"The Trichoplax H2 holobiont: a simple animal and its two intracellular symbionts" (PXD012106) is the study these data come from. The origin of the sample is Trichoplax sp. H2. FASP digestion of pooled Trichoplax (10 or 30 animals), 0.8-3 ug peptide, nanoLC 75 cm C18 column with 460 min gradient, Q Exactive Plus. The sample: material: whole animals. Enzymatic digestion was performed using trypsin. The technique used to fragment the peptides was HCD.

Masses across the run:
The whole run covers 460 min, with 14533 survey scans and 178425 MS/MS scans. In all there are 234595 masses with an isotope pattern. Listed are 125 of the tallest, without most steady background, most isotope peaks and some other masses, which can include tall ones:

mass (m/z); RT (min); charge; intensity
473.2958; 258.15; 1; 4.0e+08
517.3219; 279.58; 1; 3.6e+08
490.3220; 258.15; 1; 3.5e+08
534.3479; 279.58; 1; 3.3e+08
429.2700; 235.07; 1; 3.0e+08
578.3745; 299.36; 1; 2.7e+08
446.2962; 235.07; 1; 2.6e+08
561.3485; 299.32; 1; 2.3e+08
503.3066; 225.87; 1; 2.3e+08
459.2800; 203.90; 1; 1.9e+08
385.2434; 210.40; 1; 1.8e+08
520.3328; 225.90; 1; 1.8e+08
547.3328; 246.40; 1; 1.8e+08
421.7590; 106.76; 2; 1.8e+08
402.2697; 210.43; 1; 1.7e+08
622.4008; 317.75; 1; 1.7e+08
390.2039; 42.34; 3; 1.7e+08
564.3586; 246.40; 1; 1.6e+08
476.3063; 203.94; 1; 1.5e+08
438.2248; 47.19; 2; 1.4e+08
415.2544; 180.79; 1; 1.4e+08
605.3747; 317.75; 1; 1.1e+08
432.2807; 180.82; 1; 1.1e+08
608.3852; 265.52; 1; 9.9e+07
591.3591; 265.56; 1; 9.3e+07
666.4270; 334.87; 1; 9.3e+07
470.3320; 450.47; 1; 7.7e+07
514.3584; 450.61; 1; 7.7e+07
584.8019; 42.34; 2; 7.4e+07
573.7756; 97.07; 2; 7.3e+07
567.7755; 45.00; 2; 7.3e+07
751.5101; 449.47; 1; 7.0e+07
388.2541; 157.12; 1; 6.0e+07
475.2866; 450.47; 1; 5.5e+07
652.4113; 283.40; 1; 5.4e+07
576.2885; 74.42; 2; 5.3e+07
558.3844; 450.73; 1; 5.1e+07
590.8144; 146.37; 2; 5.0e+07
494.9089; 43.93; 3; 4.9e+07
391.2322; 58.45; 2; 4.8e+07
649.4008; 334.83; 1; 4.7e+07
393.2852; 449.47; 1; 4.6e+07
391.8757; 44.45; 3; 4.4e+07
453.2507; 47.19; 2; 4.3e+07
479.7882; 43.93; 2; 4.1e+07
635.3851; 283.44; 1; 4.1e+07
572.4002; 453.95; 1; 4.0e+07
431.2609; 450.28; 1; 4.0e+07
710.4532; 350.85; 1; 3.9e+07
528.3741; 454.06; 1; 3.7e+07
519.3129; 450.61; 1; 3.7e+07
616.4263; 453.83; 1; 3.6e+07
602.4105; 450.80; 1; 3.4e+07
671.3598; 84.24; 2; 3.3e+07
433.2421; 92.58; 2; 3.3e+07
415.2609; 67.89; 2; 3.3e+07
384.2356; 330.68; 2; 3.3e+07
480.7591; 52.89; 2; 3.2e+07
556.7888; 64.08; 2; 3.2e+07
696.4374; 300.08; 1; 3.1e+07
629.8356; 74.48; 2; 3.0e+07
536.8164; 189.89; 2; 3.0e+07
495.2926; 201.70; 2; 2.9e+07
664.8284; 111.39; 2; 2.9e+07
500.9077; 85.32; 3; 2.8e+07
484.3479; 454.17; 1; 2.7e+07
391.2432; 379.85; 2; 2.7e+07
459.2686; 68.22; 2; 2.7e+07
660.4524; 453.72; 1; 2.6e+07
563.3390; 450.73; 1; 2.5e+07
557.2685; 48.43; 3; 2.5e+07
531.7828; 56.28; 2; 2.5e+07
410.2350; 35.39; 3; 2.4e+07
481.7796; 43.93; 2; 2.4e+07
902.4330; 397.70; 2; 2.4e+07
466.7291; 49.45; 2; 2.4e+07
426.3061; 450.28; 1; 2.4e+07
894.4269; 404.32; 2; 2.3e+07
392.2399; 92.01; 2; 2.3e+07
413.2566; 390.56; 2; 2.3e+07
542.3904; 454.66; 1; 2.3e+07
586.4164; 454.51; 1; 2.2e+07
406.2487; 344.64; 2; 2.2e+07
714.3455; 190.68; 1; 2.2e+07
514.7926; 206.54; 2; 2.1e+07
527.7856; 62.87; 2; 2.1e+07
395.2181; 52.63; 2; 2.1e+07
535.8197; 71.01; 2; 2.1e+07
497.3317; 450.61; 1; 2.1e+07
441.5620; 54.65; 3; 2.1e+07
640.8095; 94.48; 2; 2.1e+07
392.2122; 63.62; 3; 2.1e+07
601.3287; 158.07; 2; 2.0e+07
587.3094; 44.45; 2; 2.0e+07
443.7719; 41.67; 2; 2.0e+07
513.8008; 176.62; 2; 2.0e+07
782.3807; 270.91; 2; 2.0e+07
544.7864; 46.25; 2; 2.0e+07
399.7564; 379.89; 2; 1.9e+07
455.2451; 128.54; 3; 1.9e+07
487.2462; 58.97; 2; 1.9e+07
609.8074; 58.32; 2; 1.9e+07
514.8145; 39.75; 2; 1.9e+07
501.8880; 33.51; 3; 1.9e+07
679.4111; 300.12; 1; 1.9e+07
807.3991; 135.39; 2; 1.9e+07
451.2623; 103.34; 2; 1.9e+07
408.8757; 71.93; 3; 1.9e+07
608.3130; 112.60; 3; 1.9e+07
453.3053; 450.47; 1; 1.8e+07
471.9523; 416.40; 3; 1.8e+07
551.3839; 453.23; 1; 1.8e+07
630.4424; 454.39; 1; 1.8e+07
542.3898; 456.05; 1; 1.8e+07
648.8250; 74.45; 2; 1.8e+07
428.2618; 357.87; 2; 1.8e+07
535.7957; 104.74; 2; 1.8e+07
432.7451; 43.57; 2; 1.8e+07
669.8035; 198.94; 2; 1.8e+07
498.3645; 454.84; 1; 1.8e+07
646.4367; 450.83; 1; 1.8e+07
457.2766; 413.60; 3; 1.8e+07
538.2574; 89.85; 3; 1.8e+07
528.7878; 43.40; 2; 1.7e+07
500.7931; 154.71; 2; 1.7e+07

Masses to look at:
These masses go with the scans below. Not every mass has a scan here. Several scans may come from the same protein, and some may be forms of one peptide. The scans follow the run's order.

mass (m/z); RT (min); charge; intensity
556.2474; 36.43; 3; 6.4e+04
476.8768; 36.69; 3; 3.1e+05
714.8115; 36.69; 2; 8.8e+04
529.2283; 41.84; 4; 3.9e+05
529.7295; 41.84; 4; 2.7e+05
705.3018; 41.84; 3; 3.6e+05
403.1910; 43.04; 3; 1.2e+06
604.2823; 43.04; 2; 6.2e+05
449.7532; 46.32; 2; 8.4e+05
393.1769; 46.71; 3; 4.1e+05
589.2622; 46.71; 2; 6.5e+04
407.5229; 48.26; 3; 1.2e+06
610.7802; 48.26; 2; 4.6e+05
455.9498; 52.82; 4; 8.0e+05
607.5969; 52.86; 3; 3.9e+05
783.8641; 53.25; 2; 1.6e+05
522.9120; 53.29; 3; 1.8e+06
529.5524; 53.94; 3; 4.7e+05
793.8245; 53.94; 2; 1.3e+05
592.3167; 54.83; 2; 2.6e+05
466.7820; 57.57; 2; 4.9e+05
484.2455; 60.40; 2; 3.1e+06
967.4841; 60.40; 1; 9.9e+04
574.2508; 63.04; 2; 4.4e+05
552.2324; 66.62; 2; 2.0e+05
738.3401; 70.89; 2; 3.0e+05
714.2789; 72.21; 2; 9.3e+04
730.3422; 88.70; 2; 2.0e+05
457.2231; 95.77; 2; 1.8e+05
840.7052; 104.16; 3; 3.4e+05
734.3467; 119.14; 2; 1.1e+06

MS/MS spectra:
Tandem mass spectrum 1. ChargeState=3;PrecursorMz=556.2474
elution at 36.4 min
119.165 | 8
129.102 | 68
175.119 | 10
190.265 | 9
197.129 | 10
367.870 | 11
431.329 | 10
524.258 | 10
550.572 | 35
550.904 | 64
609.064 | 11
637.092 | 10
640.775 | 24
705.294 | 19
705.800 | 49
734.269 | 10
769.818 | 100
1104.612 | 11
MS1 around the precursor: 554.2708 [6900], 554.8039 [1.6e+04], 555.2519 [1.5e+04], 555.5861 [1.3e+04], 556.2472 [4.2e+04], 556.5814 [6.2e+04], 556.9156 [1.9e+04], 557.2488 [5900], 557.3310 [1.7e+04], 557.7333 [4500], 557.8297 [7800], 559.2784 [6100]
Suggested sequence: KEETRADDC[+57.0215]NIC[+57.0215]R [90%]
Peak labels: y1 175.12, p-NH3+++ 550.57, p-NH3+++ 13C 550.90, y10++ 640.78, y11++ 705.29, y12++ 769.82

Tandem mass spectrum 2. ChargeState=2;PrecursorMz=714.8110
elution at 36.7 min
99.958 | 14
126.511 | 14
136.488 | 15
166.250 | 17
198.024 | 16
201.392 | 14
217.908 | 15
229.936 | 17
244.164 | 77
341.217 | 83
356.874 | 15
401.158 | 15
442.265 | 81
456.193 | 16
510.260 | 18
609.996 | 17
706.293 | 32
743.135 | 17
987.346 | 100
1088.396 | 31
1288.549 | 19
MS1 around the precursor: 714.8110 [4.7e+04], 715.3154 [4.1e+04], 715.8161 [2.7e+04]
Suggested sequence: NDC[+57.0215]NDRPDTPPK [90%]
Peak labels: y2 244.16, y3 341.22, y4 442.27, p-NH3++ 706.29, b8 987.35, b9 1088.40

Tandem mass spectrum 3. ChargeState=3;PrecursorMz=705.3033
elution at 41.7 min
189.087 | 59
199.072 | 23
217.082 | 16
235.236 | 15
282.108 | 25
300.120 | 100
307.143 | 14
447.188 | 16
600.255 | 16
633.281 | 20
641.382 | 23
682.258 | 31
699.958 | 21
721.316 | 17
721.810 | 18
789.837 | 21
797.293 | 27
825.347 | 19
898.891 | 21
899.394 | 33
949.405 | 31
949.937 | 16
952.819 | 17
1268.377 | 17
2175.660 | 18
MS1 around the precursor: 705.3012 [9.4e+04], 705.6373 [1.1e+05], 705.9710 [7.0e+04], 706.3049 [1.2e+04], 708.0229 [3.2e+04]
Suggested sequence: DTTFAHGETTKQDC[+57.0215]NTC[+57.0215]K [90%]
Peak labels: a2 189.09, b2-H2O 199.07, b2 217.08, b3-H2O 300.12, y2 307.14, b4-H2O 447.19, y16+++ 633.28, y5 682.26, y12++ 721.32, y13++ 789.84, y6 797.29, y14++ 825.35, y15++ 898.89, y15++ 13C 899.39, y16++ 949.41

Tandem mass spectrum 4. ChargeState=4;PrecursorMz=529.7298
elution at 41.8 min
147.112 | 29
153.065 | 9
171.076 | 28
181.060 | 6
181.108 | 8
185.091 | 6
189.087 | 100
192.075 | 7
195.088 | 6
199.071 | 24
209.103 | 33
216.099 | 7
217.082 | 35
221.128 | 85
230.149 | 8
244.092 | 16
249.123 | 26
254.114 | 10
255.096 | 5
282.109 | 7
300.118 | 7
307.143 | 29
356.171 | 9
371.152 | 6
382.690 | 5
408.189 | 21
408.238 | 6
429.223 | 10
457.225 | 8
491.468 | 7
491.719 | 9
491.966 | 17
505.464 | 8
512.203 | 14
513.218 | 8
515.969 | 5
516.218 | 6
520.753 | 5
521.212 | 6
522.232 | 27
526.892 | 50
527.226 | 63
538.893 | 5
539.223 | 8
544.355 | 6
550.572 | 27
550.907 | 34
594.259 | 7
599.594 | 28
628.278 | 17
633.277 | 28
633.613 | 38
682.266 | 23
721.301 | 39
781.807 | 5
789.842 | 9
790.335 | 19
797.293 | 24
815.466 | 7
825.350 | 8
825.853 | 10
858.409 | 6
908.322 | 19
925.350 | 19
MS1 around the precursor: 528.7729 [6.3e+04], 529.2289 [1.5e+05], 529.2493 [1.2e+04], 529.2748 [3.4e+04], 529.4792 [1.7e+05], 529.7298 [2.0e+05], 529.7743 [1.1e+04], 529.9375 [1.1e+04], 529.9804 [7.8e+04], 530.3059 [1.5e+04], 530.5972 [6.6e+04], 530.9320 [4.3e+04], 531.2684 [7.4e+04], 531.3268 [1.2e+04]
Suggested sequence: DTTFAHGETTKQDC[+57.0215]NTC[+57.0215]K selected as M+2 [99%]
Peak labels: y1 147.11, internal AH-CO 181.11, a2 189.09, internal HG 195.09, b2-H2O 199.07, internal AH 209.10, internal NT 216.10, b2 217.08, internal TF-CO 221.13, internal TK 230.15, internal QD 244.09, internal TF 249.12, b3-H2O 300.12, y2 307.14, internal FAH 356.17, y3 408.19, y4 522.23, y13+++ 526.89, y8++ 527.23, y14+++ 550.57, y14+++ 13C 550.91, y15+++ 599.59, y10++ 628.28, y16+++ 633.28, y16+++ 13C 633.61, y5 682.27, y12++ 721.30, y13++ 789.84, y6 797.29, y14++ 825.35, y14++ 13C 825.85, y7-NH3 908.32, y7 925.35

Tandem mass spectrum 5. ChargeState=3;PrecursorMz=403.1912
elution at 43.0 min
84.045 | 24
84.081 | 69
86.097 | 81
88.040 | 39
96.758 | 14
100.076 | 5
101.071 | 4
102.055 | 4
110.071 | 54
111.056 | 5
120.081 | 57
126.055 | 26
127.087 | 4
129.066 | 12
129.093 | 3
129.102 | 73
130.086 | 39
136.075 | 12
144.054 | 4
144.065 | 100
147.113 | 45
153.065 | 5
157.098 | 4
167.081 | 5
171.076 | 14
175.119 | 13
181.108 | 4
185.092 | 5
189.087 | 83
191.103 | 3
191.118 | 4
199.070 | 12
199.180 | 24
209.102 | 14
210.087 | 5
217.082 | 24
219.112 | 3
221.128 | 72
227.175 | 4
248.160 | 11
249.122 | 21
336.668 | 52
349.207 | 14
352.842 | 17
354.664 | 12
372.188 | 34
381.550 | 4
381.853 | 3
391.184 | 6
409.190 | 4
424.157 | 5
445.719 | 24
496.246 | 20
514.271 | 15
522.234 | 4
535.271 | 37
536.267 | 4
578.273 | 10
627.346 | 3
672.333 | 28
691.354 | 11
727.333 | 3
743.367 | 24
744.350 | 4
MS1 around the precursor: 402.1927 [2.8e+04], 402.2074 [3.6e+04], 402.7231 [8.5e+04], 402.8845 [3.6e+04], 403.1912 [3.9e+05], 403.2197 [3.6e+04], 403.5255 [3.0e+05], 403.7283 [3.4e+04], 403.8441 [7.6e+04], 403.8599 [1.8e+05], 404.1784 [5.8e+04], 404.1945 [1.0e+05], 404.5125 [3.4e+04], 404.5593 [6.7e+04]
Compared with scan 3, this peptide measures about 906.34 Da lighter. Shared peaks include scan 3's b2. Moved by the same mass, divided by the ion's charge: scan 3's y13++ to 336.67 (y6++ here), y14++ to 372.19 (y7++ here), y15++ to 445.72 (y8++ here), y16++ to 496.25 (y9++ here).
Suggested sequence: DTTFAHGETTK [99%]
Peak labels: Imm-E-H2O 84.05, Imm-K-NH3 84.08, a1 88.04, Imm-E 102.06, Imm-H 110.07, Imm-F 120.08, y1-H2O 129.10, y1-NH3 130.09, y1 147.11, internal AH-CO 181.11, a2 189.09, internal FA-CO 191.12, b2-H2O 199.07, internal AH 209.10, b2 217.08, internal FA 219.11, internal TF-CO 221.13, y2 248.16, internal TF 249.12, y6++ 336.67, y3 349.21, y7++ 372.19, y8++ 445.72, y9++ 496.25, y5 535.27, y6 672.33, y7 743.37

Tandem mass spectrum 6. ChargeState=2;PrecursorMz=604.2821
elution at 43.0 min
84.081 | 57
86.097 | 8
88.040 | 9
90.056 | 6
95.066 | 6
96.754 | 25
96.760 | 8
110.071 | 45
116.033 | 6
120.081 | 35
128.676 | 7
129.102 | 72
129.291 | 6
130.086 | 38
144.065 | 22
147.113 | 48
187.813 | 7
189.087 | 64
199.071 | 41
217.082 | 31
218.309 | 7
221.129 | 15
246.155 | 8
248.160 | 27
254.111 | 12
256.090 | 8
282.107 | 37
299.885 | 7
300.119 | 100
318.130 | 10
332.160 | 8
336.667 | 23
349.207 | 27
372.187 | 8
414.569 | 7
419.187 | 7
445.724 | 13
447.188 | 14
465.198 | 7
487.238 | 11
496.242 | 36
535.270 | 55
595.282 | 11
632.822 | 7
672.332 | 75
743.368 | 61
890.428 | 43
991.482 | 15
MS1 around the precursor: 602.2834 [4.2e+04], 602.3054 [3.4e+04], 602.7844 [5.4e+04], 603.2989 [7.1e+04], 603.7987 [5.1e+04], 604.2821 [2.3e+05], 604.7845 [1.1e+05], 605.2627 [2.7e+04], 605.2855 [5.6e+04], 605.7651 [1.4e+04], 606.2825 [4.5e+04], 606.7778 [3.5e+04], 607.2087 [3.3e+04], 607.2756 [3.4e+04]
Same neutral mass as scan 5, at another charge and at about the same time. Shared peaks include that scan's y3, y5, y6, y6++, y7, y7++, y8++ and y9++.
Suggested sequence: DTTFAHGETTK [99%]
Peak labels: Imm-K-NH3 84.08, a1 88.04, Imm-H 110.07, Imm-F 120.08, y1-H2O 129.10, y1-NH3 130.09, y1 147.11, a2 189.09, b2-H2O 199.07, b2 217.08, y2 248.16, b3-H2O 300.12, b3 318.13, y6++ 336.67, y3 349.21, y7++ 372.19, y8++ 445.72, b4-H2O 447.19, b4 465.20, y9-H2O++ 487.24, y9++ 496.24, y5 535.27, p-H2O++ 595.28, y6 672.33, y7 743.37, y8 890.43, y9 991.48

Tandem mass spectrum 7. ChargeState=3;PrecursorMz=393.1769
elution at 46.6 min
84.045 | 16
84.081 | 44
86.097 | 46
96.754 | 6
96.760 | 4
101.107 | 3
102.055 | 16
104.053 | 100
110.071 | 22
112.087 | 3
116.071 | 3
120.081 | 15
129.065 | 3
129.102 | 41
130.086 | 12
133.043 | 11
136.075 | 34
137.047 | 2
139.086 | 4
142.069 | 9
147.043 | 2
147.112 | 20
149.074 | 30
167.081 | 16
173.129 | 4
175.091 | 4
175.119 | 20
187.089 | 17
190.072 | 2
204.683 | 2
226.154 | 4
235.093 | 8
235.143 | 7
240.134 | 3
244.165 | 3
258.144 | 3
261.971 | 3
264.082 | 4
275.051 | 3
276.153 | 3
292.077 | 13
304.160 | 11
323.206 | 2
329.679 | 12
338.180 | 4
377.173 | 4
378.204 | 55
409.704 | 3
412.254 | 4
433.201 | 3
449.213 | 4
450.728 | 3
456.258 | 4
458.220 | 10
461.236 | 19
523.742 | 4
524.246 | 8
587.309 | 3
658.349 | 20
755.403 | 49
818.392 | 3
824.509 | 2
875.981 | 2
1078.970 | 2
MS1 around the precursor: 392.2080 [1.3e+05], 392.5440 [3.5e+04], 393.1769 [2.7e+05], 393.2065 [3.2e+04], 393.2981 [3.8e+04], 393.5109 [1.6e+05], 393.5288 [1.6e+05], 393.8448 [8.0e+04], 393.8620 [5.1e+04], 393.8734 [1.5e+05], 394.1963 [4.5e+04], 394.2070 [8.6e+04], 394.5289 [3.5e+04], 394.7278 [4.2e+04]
Suggested sequence: MMC[+57.0215]PPKEER [99%]
Peak labels: Imm-E-H2O 84.05, Imm-K-NH3 84.08, Imm-K 101.11, Imm-E 102.06, Imm-M 104.05, Imm-R-NH3 112.09, Imm-C(cam) 133.04, y1 175.12, a2 235.09, y2 304.16, internal PPK 323.21, y5++ 329.68, y6++ 378.20, y3 433.20, y7-H2O++ 449.21, y7++ 458.22, y8++ 523.74, y5 658.35, y6 755.40

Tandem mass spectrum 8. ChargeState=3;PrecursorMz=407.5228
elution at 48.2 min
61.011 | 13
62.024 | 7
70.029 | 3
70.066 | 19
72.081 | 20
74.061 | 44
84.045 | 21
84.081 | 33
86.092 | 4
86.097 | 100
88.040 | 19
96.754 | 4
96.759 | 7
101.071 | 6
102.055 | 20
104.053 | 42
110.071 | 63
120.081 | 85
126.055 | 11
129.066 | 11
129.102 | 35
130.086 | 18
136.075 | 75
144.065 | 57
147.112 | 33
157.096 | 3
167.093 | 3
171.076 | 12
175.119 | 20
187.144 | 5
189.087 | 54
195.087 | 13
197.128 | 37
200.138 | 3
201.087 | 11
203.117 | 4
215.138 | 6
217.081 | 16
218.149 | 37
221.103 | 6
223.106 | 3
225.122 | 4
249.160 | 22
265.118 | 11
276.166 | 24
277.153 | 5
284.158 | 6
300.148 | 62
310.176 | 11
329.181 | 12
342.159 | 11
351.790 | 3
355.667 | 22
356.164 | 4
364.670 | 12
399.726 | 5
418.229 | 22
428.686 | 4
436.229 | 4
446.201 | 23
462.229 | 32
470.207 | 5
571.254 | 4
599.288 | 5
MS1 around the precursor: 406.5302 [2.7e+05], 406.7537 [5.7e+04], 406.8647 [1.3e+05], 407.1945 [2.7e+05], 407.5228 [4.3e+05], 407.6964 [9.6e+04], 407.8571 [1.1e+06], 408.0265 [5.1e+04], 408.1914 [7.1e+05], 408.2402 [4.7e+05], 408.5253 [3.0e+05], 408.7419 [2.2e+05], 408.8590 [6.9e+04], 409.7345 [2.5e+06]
Suggested sequence: DTLYEHGETR [99%]
Peak labels: Imm-T 74.06, Imm-E-H2O 84.05, Imm-L/I 86.10, a1 88.04, Imm-E 102.06, Imm-H 110.07, Imm-Y 136.08, internal HG-CO 167.09, y1 175.12, internal TL-CO 187.14, a2 189.09, internal HG 195.09, internal TL-H2O 197.13, internal TL 215.14, b2 217.08, y4-NH3++ 223.11, internal LY-CO 249.16, y2 276.17, internal LY 277.15, y5++ 300.15, y6-H2O++ 355.67, y6++ 364.67, y7++ 446.20, y4 462.23, y5 599.29

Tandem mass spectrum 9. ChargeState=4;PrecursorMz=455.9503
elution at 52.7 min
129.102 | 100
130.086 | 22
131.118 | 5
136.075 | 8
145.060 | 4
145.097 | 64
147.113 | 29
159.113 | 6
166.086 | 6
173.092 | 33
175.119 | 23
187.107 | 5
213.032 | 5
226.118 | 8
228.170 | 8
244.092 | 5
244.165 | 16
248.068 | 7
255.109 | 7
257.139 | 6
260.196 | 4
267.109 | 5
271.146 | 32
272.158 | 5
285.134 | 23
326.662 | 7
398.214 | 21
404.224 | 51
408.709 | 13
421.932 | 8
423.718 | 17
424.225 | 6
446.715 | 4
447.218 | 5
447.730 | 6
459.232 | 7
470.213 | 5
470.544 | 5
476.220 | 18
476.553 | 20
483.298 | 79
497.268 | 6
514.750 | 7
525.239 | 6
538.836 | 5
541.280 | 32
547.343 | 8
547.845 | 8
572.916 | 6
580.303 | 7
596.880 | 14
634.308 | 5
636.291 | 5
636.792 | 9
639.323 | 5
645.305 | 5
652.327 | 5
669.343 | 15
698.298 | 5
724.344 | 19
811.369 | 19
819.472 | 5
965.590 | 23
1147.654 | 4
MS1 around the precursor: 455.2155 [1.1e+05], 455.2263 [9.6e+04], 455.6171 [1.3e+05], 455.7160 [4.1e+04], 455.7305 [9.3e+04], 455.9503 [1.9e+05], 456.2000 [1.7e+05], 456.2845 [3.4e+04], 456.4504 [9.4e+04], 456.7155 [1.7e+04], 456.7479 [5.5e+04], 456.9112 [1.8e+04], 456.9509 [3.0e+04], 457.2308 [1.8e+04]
Suggested sequence: SC[+57.0215]FHENETFQHGATR [99%]
Peak labels: y1 175.12, b2 248.07, y5++ 271.15, y6-NH3++ 326.66, y4 404.22, y7++ 408.71, y8++ 459.23, internal FQHG 470.21, y12+++ 476.22, y12+++ 13C 476.55, y9-H2O++ 514.75, y13+++ 525.24, y5 541.28, y11-H2O++ 636.29, y6 669.34

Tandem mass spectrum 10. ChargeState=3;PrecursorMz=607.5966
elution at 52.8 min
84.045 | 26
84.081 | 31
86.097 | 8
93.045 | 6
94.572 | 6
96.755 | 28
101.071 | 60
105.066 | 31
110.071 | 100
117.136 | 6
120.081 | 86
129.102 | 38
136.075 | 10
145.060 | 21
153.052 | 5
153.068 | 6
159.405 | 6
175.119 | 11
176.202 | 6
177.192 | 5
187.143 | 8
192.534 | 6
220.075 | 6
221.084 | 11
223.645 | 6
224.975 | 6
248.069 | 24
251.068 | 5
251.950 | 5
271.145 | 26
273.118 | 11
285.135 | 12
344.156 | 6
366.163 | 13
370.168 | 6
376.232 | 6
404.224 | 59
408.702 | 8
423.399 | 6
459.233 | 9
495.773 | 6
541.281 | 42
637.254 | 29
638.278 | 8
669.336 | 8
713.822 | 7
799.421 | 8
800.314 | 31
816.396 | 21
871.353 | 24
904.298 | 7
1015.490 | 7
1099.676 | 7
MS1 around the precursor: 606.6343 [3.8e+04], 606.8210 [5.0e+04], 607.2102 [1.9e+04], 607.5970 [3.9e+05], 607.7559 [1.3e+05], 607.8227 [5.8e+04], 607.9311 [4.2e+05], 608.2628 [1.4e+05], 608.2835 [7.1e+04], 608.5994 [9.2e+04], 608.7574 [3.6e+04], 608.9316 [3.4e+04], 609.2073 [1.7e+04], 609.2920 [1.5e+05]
Same neutral mass as scan 9, in a different charge state and at about the same time. The peaks in common include that scan's b2, y1, y4, y5, y5++, y6, y7++ and y8++.
Suggested sequence: SC[+57.0215]FHENETFQHGATR [99%]
Peak labels: Imm-E-H2O 84.05, Imm-Q 101.07, Imm-H 110.07, Imm-F 120.08, y1 175.12, a2 220.08, b2 248.07, y5++ 271.15, internal FH 285.14, y4 404.22, y7++ 408.70, y8++ 459.23, y5 541.28, y6 669.34, y12++ 713.82, y7 816.40
Likely interfering peptide: SGQAAYGNMC[+57.0215]R, charge 2, m/z 607.76; its peaks: b2 145.06, b3 273.12, b4 344.16, y5 637.25, y6 800.31, y7 871.35

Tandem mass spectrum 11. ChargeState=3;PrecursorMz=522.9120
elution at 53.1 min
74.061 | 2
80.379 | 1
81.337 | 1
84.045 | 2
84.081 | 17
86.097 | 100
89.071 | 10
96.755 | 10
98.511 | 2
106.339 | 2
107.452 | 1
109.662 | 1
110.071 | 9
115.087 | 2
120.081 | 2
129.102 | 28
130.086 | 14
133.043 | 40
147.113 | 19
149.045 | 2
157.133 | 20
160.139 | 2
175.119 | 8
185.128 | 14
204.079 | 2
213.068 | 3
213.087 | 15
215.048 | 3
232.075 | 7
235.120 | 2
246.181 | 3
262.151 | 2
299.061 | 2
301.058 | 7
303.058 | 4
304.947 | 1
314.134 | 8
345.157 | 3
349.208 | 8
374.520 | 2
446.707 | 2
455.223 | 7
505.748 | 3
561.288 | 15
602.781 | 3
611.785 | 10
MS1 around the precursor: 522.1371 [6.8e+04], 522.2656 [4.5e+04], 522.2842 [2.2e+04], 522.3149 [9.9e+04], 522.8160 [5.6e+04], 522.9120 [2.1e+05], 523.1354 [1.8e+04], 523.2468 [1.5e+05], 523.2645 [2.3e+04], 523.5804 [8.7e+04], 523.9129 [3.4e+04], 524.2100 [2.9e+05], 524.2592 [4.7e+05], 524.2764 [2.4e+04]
Suggested sequence: IAC[+57.0215]PDTPNHPDTTK [99%]
Peak labels: y1++ 74.06, Imm-K-NH3 84.08, Imm-L/I 86.10, Imm-H 110.07, y1-H2O 129.10, y1-NH3 130.09, Imm-C(cam) 133.04, y1 147.11, a2 157.13, b2 185.13, internal AC[+57.0215]-CO 204.08, internal PD 213.09, internal AC[+57.0215] 232.08, internal HP 235.12, internal PDT 314.13, b3 345.16, y3 349.21, y8-NH3++ 446.71, y8++ 455.22, y9++ 505.75, y5 561.29, y11-H2O++ 602.78, y11++ 611.79

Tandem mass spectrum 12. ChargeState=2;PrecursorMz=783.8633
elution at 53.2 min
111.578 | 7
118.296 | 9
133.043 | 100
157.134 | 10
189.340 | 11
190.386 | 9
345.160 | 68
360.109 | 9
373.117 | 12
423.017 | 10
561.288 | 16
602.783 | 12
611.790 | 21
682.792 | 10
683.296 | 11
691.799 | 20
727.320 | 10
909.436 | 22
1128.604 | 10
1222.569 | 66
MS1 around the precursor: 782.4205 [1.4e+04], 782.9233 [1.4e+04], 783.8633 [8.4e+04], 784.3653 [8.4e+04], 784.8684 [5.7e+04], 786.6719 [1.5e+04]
Same neutral mass as scan 11, at another charge and at about the same time. Shared peaks include that scan's b3, y5 and y11++.
Suggested sequence: IAC[+57.0215]PDTPNHPDTTK [90%]
Peak labels: Imm-C(cam) 133.04, a2 157.13, b3 345.16, internal C[+57.0215]PD 373.12, y5 561.29, y11-H2O++ 602.78, y11++ 611.79, y12-H2O++ 682.79, y12-NH3++ 683.30, y12++ 691.80, y13++ 727.32, y8 909.44, y11 1222.57

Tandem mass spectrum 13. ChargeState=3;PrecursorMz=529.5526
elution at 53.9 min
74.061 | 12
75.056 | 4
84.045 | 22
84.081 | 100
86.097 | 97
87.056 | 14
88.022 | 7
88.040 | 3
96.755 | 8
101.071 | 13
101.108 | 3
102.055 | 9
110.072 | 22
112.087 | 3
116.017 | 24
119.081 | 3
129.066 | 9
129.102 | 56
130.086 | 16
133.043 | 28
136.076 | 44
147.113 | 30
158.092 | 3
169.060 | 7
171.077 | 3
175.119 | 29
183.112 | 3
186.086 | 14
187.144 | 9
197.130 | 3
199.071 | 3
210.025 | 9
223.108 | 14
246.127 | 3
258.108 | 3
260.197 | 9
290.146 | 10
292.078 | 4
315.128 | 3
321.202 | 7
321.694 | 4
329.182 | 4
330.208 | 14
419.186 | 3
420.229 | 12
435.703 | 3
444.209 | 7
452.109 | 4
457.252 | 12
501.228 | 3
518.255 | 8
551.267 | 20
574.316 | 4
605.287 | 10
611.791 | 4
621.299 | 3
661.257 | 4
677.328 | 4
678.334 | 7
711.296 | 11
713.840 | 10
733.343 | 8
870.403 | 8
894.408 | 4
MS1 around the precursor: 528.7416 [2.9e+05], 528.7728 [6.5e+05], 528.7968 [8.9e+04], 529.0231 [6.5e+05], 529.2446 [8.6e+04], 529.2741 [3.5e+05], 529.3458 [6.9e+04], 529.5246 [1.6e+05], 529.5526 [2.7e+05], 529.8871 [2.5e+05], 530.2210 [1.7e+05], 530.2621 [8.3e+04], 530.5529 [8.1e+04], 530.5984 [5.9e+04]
Suggested sequence: KAEDGC[+57.0215]NTC[+57.0215]MC[+57.0215]LK [99%]
Peak labels: y1++ 74.06, Imm-E-H2O 84.05, Imm-K-NH3 84.08, Imm-L/I 86.10, Imm-N 87.06, Imm-D 88.04, a1 101.11, Imm-E 102.06, y1-H2O 129.10, y1-NH3 130.09, Imm-C(cam) 133.04, y1 147.11, b2-NH3 183.11, y2 260.20, b3 329.18, y3 420.23, b4 444.21, internal C[+57.0215]MC[+57.0215] 452.11, b5 501.23, y4 551.27, b6 661.26, y5 711.30

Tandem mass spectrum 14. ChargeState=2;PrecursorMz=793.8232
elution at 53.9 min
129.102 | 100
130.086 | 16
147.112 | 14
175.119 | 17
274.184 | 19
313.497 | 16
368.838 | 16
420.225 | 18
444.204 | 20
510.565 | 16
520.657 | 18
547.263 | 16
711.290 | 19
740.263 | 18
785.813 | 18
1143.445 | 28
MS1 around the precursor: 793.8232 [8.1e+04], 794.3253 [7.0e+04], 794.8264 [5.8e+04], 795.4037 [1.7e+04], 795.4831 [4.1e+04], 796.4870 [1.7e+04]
Same neutral mass as scan 13, at another charge and at about the same time. Shared peaks include that scan's b4, y1, y3 and y5.
Suggested sequence: KAEDGC[+57.0215]NTC[+57.0215]MC[+57.0215]LK [90%]
Peak labels: y1-H2O 129.10, y1-NH3 130.09, y1 147.11, y3 420.23, b4 444.20, y5 711.29, y9 1143.45

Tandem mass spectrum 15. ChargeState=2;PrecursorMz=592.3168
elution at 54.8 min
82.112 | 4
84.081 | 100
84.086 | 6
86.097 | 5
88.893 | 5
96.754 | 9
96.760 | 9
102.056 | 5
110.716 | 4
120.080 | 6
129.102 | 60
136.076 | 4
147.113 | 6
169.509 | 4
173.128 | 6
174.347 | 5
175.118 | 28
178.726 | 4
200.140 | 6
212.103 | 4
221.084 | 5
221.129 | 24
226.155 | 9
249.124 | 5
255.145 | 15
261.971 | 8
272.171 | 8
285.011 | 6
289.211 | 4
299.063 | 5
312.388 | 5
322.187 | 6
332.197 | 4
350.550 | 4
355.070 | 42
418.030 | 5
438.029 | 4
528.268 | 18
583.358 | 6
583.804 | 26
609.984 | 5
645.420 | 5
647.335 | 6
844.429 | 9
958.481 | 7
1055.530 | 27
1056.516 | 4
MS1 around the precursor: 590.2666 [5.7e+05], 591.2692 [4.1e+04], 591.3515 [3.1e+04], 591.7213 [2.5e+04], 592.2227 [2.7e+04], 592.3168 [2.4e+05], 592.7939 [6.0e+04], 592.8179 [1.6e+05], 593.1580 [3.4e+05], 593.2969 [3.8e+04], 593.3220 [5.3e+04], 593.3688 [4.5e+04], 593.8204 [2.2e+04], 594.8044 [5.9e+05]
Suggested sequence: KPNC[+57.0215]TPTIPR [99%]
Peak labels: Imm-K-NH3 84.08, Imm-L/I 86.10, y1 175.12, b2 226.16, y2-NH3 255.15, y2 272.17, b3-H2O 322.19, y9++ 528.27, y5 583.36, p-NH3++ 583.80, y7 844.43, y8 958.48, y9 1055.53

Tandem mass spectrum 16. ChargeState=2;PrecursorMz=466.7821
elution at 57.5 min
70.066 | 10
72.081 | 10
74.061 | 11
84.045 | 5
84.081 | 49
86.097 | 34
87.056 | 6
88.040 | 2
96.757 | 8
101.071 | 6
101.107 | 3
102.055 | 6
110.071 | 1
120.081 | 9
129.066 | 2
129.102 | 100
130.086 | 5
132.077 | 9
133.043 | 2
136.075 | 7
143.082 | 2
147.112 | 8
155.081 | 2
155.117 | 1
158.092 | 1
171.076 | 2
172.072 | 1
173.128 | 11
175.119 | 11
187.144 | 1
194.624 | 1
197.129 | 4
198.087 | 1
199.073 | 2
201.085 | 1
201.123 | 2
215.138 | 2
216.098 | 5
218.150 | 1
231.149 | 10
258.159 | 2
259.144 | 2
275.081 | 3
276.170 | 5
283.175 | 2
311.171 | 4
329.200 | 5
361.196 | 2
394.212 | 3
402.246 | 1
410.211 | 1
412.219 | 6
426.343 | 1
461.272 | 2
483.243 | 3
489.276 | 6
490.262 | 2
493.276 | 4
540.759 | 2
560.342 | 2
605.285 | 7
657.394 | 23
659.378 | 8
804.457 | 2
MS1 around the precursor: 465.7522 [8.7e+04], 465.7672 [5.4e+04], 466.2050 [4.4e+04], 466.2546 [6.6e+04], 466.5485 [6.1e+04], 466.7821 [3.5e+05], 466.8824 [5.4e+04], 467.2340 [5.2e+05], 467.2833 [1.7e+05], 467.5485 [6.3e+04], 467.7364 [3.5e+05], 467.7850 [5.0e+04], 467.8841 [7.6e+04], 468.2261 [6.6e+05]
Suggested sequence: KFPVNTVK [99%]
Peak labels: Imm-P 70.07, Imm-V 72.08, Imm-T 74.06, Imm-K-NH3 84.08, Imm-N 87.06, a1 101.11, Imm-F 120.08, y1-H2O 129.10, y1-NH3 130.09, y1 147.11, b2-H2O 258.16, b2-NH3 259.14, b2 276.17, y6++ 329.20, y4 461.27, y5 560.34, y6 657.39, y7 804.46

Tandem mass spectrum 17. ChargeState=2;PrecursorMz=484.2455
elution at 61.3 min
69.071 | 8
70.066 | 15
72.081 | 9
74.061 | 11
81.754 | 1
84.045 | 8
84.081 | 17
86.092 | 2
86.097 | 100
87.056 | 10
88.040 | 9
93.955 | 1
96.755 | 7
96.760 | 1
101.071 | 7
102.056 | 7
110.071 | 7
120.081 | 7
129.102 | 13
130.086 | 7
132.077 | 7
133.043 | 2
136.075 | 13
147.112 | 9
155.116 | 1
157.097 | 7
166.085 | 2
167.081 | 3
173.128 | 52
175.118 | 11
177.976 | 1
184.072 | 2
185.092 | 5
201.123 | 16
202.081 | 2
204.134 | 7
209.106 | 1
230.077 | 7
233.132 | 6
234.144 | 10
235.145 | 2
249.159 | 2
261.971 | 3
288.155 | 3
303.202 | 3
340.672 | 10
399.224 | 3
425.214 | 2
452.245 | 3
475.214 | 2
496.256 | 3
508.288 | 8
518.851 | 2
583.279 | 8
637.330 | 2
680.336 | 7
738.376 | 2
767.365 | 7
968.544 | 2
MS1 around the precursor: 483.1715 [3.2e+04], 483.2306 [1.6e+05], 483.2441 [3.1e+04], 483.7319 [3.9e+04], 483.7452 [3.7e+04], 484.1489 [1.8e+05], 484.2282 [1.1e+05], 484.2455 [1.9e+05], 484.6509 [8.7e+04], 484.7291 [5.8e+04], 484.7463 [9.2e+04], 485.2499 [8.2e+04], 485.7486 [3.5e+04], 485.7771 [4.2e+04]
Suggested sequence: SLSSPSFSR [85%]
Peak labels: Imm-P 70.07, Imm-L/I 86.10, Imm-F 120.08, internal SP-CO 157.10, internal SP-H2O 167.08, a2 173.13, y1 175.12, internal SP 185.09, b2 201.12, b3 288.16, y6++ 340.67, y4 496.26, y6 680.34, y7 767.37

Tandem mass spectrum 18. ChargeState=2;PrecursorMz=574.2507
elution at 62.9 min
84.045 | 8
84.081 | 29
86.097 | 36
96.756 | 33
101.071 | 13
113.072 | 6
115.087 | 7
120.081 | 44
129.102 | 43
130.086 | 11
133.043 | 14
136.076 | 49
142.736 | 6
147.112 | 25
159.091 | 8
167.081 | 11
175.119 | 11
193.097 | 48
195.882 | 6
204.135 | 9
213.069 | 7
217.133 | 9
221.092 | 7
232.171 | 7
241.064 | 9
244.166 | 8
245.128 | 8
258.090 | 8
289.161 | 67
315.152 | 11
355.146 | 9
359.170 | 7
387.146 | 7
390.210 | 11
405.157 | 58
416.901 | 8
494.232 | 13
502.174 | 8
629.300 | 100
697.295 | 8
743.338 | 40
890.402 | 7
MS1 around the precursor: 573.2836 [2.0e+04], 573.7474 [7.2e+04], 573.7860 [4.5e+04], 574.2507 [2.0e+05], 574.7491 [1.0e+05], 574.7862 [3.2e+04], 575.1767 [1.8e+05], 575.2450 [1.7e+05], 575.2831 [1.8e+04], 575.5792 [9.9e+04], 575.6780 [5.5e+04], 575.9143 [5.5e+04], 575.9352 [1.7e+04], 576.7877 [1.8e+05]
Suggested sequence: C[+57.0215]PFNPQDNR [99%]
Peak labels: Imm-Q-NH3 84.05, Imm-Q 101.07, Imm-F 120.08, a1 133.04, y1 175.12, internal PF-CO 217.13, internal PF 245.13, b2 258.09, y2 289.16, y5++ 315.15, internal PFN 359.17, b3-H2O 387.15, b3 405.16, y8++ 494.23, b4-NH3 502.17, y5 629.30, y6 743.34, y7 890.40

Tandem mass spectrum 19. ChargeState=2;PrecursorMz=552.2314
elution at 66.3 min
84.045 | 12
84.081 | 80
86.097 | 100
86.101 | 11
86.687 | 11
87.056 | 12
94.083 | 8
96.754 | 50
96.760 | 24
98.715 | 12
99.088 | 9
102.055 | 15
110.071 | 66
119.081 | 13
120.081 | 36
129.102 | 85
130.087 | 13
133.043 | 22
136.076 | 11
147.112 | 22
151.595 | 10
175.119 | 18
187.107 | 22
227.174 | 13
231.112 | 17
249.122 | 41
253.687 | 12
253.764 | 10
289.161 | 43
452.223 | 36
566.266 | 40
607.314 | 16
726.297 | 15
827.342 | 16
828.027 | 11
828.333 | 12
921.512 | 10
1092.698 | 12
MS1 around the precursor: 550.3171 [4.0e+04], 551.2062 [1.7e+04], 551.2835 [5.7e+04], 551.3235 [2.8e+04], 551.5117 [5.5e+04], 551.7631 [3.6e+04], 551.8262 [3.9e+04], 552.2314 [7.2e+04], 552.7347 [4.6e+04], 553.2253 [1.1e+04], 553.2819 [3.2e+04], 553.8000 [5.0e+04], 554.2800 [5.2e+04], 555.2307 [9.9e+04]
Suggested sequence: EFTC[+57.0215]NYGGR [99%]
Peak labels: Imm-E-H2O 84.05, Imm-N 87.06, a1 102.06, Imm-F 120.08, Imm-C(cam) 133.04, Imm-Y 136.08, y1 175.12, a2 249.12, y3 289.16, y4 452.22, y5 566.27, y6 726.30, y7 827.34

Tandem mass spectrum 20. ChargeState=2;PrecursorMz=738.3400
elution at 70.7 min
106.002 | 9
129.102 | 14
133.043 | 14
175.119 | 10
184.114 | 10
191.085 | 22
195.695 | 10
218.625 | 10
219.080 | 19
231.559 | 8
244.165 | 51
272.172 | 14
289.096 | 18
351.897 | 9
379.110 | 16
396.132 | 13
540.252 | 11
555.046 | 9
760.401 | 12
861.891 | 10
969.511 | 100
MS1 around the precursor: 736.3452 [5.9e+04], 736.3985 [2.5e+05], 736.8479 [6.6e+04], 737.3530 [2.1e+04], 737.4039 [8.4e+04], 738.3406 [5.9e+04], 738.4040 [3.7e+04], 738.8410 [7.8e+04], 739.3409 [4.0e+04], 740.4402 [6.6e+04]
Suggested sequence: M[+15.9949]AC[+57.0215]QPTGTNNLPR [90%]
Peak labels: Imm-C(cam) 133.04, y1 175.12, a2 191.09, b2 219.08, y2 272.17, internal C[+57.0215]Q 289.10, b3 379.11, y9 969.51

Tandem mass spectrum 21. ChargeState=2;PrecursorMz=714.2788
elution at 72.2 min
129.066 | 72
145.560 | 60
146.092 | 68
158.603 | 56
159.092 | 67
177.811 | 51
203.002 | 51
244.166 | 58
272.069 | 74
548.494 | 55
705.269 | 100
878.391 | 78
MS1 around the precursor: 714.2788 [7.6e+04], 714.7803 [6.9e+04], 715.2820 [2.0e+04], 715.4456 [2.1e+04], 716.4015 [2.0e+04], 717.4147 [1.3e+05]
Suggested sequence: QC[+57.0215]TC[+57.0215]MNDGQWK [60%]
Peak labels: Imm-W 159.09, b2-NH3 272.07, p-H2O++ 705.27, y7 878.39

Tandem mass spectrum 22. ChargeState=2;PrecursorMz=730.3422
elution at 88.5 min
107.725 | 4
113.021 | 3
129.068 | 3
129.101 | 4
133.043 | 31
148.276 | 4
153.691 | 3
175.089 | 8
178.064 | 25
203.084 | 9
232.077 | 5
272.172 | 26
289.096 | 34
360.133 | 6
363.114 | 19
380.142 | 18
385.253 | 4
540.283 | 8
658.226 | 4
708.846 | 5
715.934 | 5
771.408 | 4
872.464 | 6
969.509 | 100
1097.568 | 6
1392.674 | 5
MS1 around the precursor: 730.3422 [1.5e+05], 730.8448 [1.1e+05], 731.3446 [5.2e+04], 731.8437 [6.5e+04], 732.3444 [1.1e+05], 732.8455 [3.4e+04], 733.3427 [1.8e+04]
Compared with scan 20, the neutral mass is about 16.00 Da lighter. Shared peaks include that scan's y2 and y9. Moved by the same mass: that scan's b2 to 203.08, b3 to 363.11.
Suggested sequence: MAC[+57.0215]QPTGTNNLPR [99%]
Peak labels: Imm-C(cam) 133.04, a2 175.09, b2 203.08, y2 272.17, internal C[+57.0215]Q 289.10, internal AC[+57.0215]Q 360.13, b3 363.11, y3 385.25, y10-H2O++ 540.28, y7 771.41, y8 872.46, y9 969.51, y10 1097.57

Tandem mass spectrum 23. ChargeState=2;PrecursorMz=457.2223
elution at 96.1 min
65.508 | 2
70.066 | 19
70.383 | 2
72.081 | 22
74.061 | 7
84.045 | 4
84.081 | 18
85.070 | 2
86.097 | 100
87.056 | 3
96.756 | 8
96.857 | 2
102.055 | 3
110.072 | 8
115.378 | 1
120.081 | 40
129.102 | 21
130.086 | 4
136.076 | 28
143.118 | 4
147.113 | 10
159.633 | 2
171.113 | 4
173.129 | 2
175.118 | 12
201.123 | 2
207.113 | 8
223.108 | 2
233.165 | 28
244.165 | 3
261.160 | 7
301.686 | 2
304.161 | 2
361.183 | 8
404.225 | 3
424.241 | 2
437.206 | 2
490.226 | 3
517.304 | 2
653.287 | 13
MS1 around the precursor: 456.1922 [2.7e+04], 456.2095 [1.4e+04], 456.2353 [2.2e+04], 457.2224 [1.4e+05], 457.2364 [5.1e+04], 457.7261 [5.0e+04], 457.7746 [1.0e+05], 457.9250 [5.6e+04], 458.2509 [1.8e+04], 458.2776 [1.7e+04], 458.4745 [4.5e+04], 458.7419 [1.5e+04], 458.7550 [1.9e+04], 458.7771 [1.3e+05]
Suggested sequence: LFYEGER [95%]
Peak labels: Imm-E-H2O 84.05, Imm-L/I 86.10, Imm-E 102.06, Imm-F 120.08, Imm-Y 136.08, y1 175.12, a2 233.17, b2 261.16, y2 304.16, y3 361.18, y4 490.23, y5 653.29

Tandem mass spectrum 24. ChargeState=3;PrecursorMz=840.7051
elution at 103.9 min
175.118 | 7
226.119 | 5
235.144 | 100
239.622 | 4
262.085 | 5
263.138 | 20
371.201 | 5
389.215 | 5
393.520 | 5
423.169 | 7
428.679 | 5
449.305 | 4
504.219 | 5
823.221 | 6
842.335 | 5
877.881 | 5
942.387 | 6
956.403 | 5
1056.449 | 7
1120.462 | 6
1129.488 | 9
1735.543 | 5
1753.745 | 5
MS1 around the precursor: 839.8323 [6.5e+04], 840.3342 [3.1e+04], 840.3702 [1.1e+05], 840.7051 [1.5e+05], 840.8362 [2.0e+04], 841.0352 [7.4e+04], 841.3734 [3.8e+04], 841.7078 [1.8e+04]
Suggested sequence: YVC[+57.0215]TNKPC[+57.0215]PLETNTC[+57.0215]EYQNK selected as M+1 [85%]
Peak labels: a2 235.14, internal C[+57.0215]T 262.09, b2 263.14, y3-H2O 371.20, y3 389.22, b3 423.17, internal C[+57.0215]TNK 504.22, y7 942.39, y8 1056.45, y18-NH3++ 1120.46, y14 1753.75

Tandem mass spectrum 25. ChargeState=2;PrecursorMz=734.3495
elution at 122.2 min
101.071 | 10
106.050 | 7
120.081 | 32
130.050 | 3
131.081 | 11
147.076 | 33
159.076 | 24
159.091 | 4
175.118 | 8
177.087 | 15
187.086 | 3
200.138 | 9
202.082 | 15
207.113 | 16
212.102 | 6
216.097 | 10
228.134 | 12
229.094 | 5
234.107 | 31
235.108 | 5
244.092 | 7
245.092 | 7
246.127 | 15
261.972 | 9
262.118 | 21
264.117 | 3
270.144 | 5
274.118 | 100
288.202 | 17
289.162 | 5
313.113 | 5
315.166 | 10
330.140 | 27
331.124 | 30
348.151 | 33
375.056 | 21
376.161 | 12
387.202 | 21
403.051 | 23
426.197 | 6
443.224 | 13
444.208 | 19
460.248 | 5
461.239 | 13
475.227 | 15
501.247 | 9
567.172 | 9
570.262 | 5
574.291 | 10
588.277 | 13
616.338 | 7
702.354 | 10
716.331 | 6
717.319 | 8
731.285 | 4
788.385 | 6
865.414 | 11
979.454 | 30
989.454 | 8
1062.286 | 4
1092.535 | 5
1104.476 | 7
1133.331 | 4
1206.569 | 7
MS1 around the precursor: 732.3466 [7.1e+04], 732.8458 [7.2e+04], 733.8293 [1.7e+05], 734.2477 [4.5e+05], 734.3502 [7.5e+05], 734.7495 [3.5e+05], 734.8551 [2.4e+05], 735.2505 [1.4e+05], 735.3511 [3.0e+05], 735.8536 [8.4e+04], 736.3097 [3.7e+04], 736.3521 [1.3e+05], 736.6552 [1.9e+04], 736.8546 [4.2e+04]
Suggested sequence: FNNINYQVGENR [99%]
Peak labels: Imm-Q 101.07, Imm-F 120.08, y1 175.12, b2-NH3 245.09, b2 262.12, y2 289.16, b3 376.16, y4 475.23, y5 574.29, y6 702.35, y7 865.41, y8 979.45, y9 1092.54, y10 1206.57

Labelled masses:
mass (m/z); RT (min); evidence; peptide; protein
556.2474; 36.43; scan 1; KEETRADDC[+57.0215]NIC[+57.0215]R; VWFC domain-containing protein (B3SCG0)
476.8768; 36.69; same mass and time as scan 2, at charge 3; NDC[+57.0215]NDRPDTPPK; VWFC domain-containing protein (B3SCG0)
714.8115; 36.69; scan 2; NDC[+57.0215]NDRPDTPPK; VWFC domain-containing protein (B3SCG0)
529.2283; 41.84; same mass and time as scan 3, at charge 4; DTTFAHGETTKQDC[+57.0215]NTC[+57.0215]K; VWFC domain-containing protein (B3SCG0)
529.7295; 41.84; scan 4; DTTFAHGETTKQDC[+57.0215]NTC[+57.0215]K selected as M+2; VWFC domain-containing protein (B3SCG0)
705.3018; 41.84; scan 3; DTTFAHGETTKQDC[+57.0215]NTC[+57.0215]K; VWFC domain-containing protein (B3SCG0)
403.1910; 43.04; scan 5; DTTFAHGETTK; VWFC domain-containing protein (B3SCG0)
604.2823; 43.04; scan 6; DTTFAHGETTK; VWFC domain-containing protein (B3SCG0)
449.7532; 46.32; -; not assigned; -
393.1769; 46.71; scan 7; MMC[+57.0215]PPKEER; VWFC domain-containing protein (B3SCG0)
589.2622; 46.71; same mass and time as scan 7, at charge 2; MMC[+57.0215]PPKEER; VWFC domain-containing protein (B3SCG0)
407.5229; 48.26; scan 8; DTLYEHGETR; VWFC domain-containing protein (B3SCG0)
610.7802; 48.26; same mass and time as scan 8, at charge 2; DTLYEHGETR; VWFC domain-containing protein (B3SCG0)
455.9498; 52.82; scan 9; SC[+57.0215]FHENETFQHGATR; VWFC domain-containing protein (B3SCG0)
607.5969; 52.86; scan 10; SC[+57.0215]FHENETFQHGATR; VWFC domain-containing protein (B3SCG0)
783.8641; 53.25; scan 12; IAC[+57.0215]PDTPNHPDTTK; VWFC domain-containing protein (B3SCG0)
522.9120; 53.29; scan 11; IAC[+57.0215]PDTPNHPDTTK; VWFC domain-containing protein (B3SCG0)
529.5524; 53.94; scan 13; KAEDGC[+57.0215]NTC[+57.0215]MC[+57.0215]LK; VWFC domain-containing protein (B3SCG0)
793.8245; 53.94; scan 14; KAEDGC[+57.0215]NTC[+57.0215]MC[+57.0215]LK; VWFC domain-containing protein (B3SCG0)
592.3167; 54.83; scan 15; KPNC[+57.0215]TPTIPR; VWFC domain-containing protein (B3SCG0)
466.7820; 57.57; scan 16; KFPVNTVK; VWFC domain-containing protein (B3SCG0)
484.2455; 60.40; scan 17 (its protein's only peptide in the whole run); SLSSPSFSR; CHAT domain-containing protein (B3SBG4) (rests on one peptide)
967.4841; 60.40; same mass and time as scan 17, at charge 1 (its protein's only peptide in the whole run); SLSSPSFSR; CHAT domain-containing protein (B3SBG4) (rests on one peptide)
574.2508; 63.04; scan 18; C[+57.0215]PFNPQDNR; VWFC domain-containing protein (B3SCG0)
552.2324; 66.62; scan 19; EFTC[+57.0215]NYGGR; VWFC domain-containing protein (B3SCG0)
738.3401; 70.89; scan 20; M[+15.9949]AC[+57.0215]QPTGTNNLPR; VWFC domain-containing protein (B3SCG0)
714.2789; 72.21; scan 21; QC[+57.0215]TC[+57.0215]MNDGQWK (uncertain); VWFC domain-containing protein (B3SCG0), if the peptide is right
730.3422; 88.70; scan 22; MAC[+57.0215]QPTGTNNLPR; VWFC domain-containing protein (B3SCG0)
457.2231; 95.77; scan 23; LFYEGER; VWFC domain-containing protein (B3SCG0)
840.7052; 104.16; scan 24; YVC[+57.0215]TNKPC[+57.0215]PLETNTC[+57.0215]EYQNK selected as M+1; VWFC domain-containing protein (B3SCG0)
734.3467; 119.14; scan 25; FNNINYQVGENR; VWFC domain-containing protein (B3SCG0)

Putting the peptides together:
- Scans 1, 2, 3, 4, 5, 6, 7, 8, 9, 10, 11, 12, 13, 14, 15, 16, 18, 19, 20, 22, 23, 24 and 25: 17 peptides of VWFC domain-containing protein (TRIADDRAFT_64394, B3SCG0, Trichoplax adhaerens). These scans cover residues 57-81, 90-111, 197-210, 266-278, 296-304, 332-343, 893-899, 1057-1071, 1172-1180, 1187-1196, 1228-1245, 1840-1849 and 1925-1952 of its 1997 residues. Scan 21 may belong here too.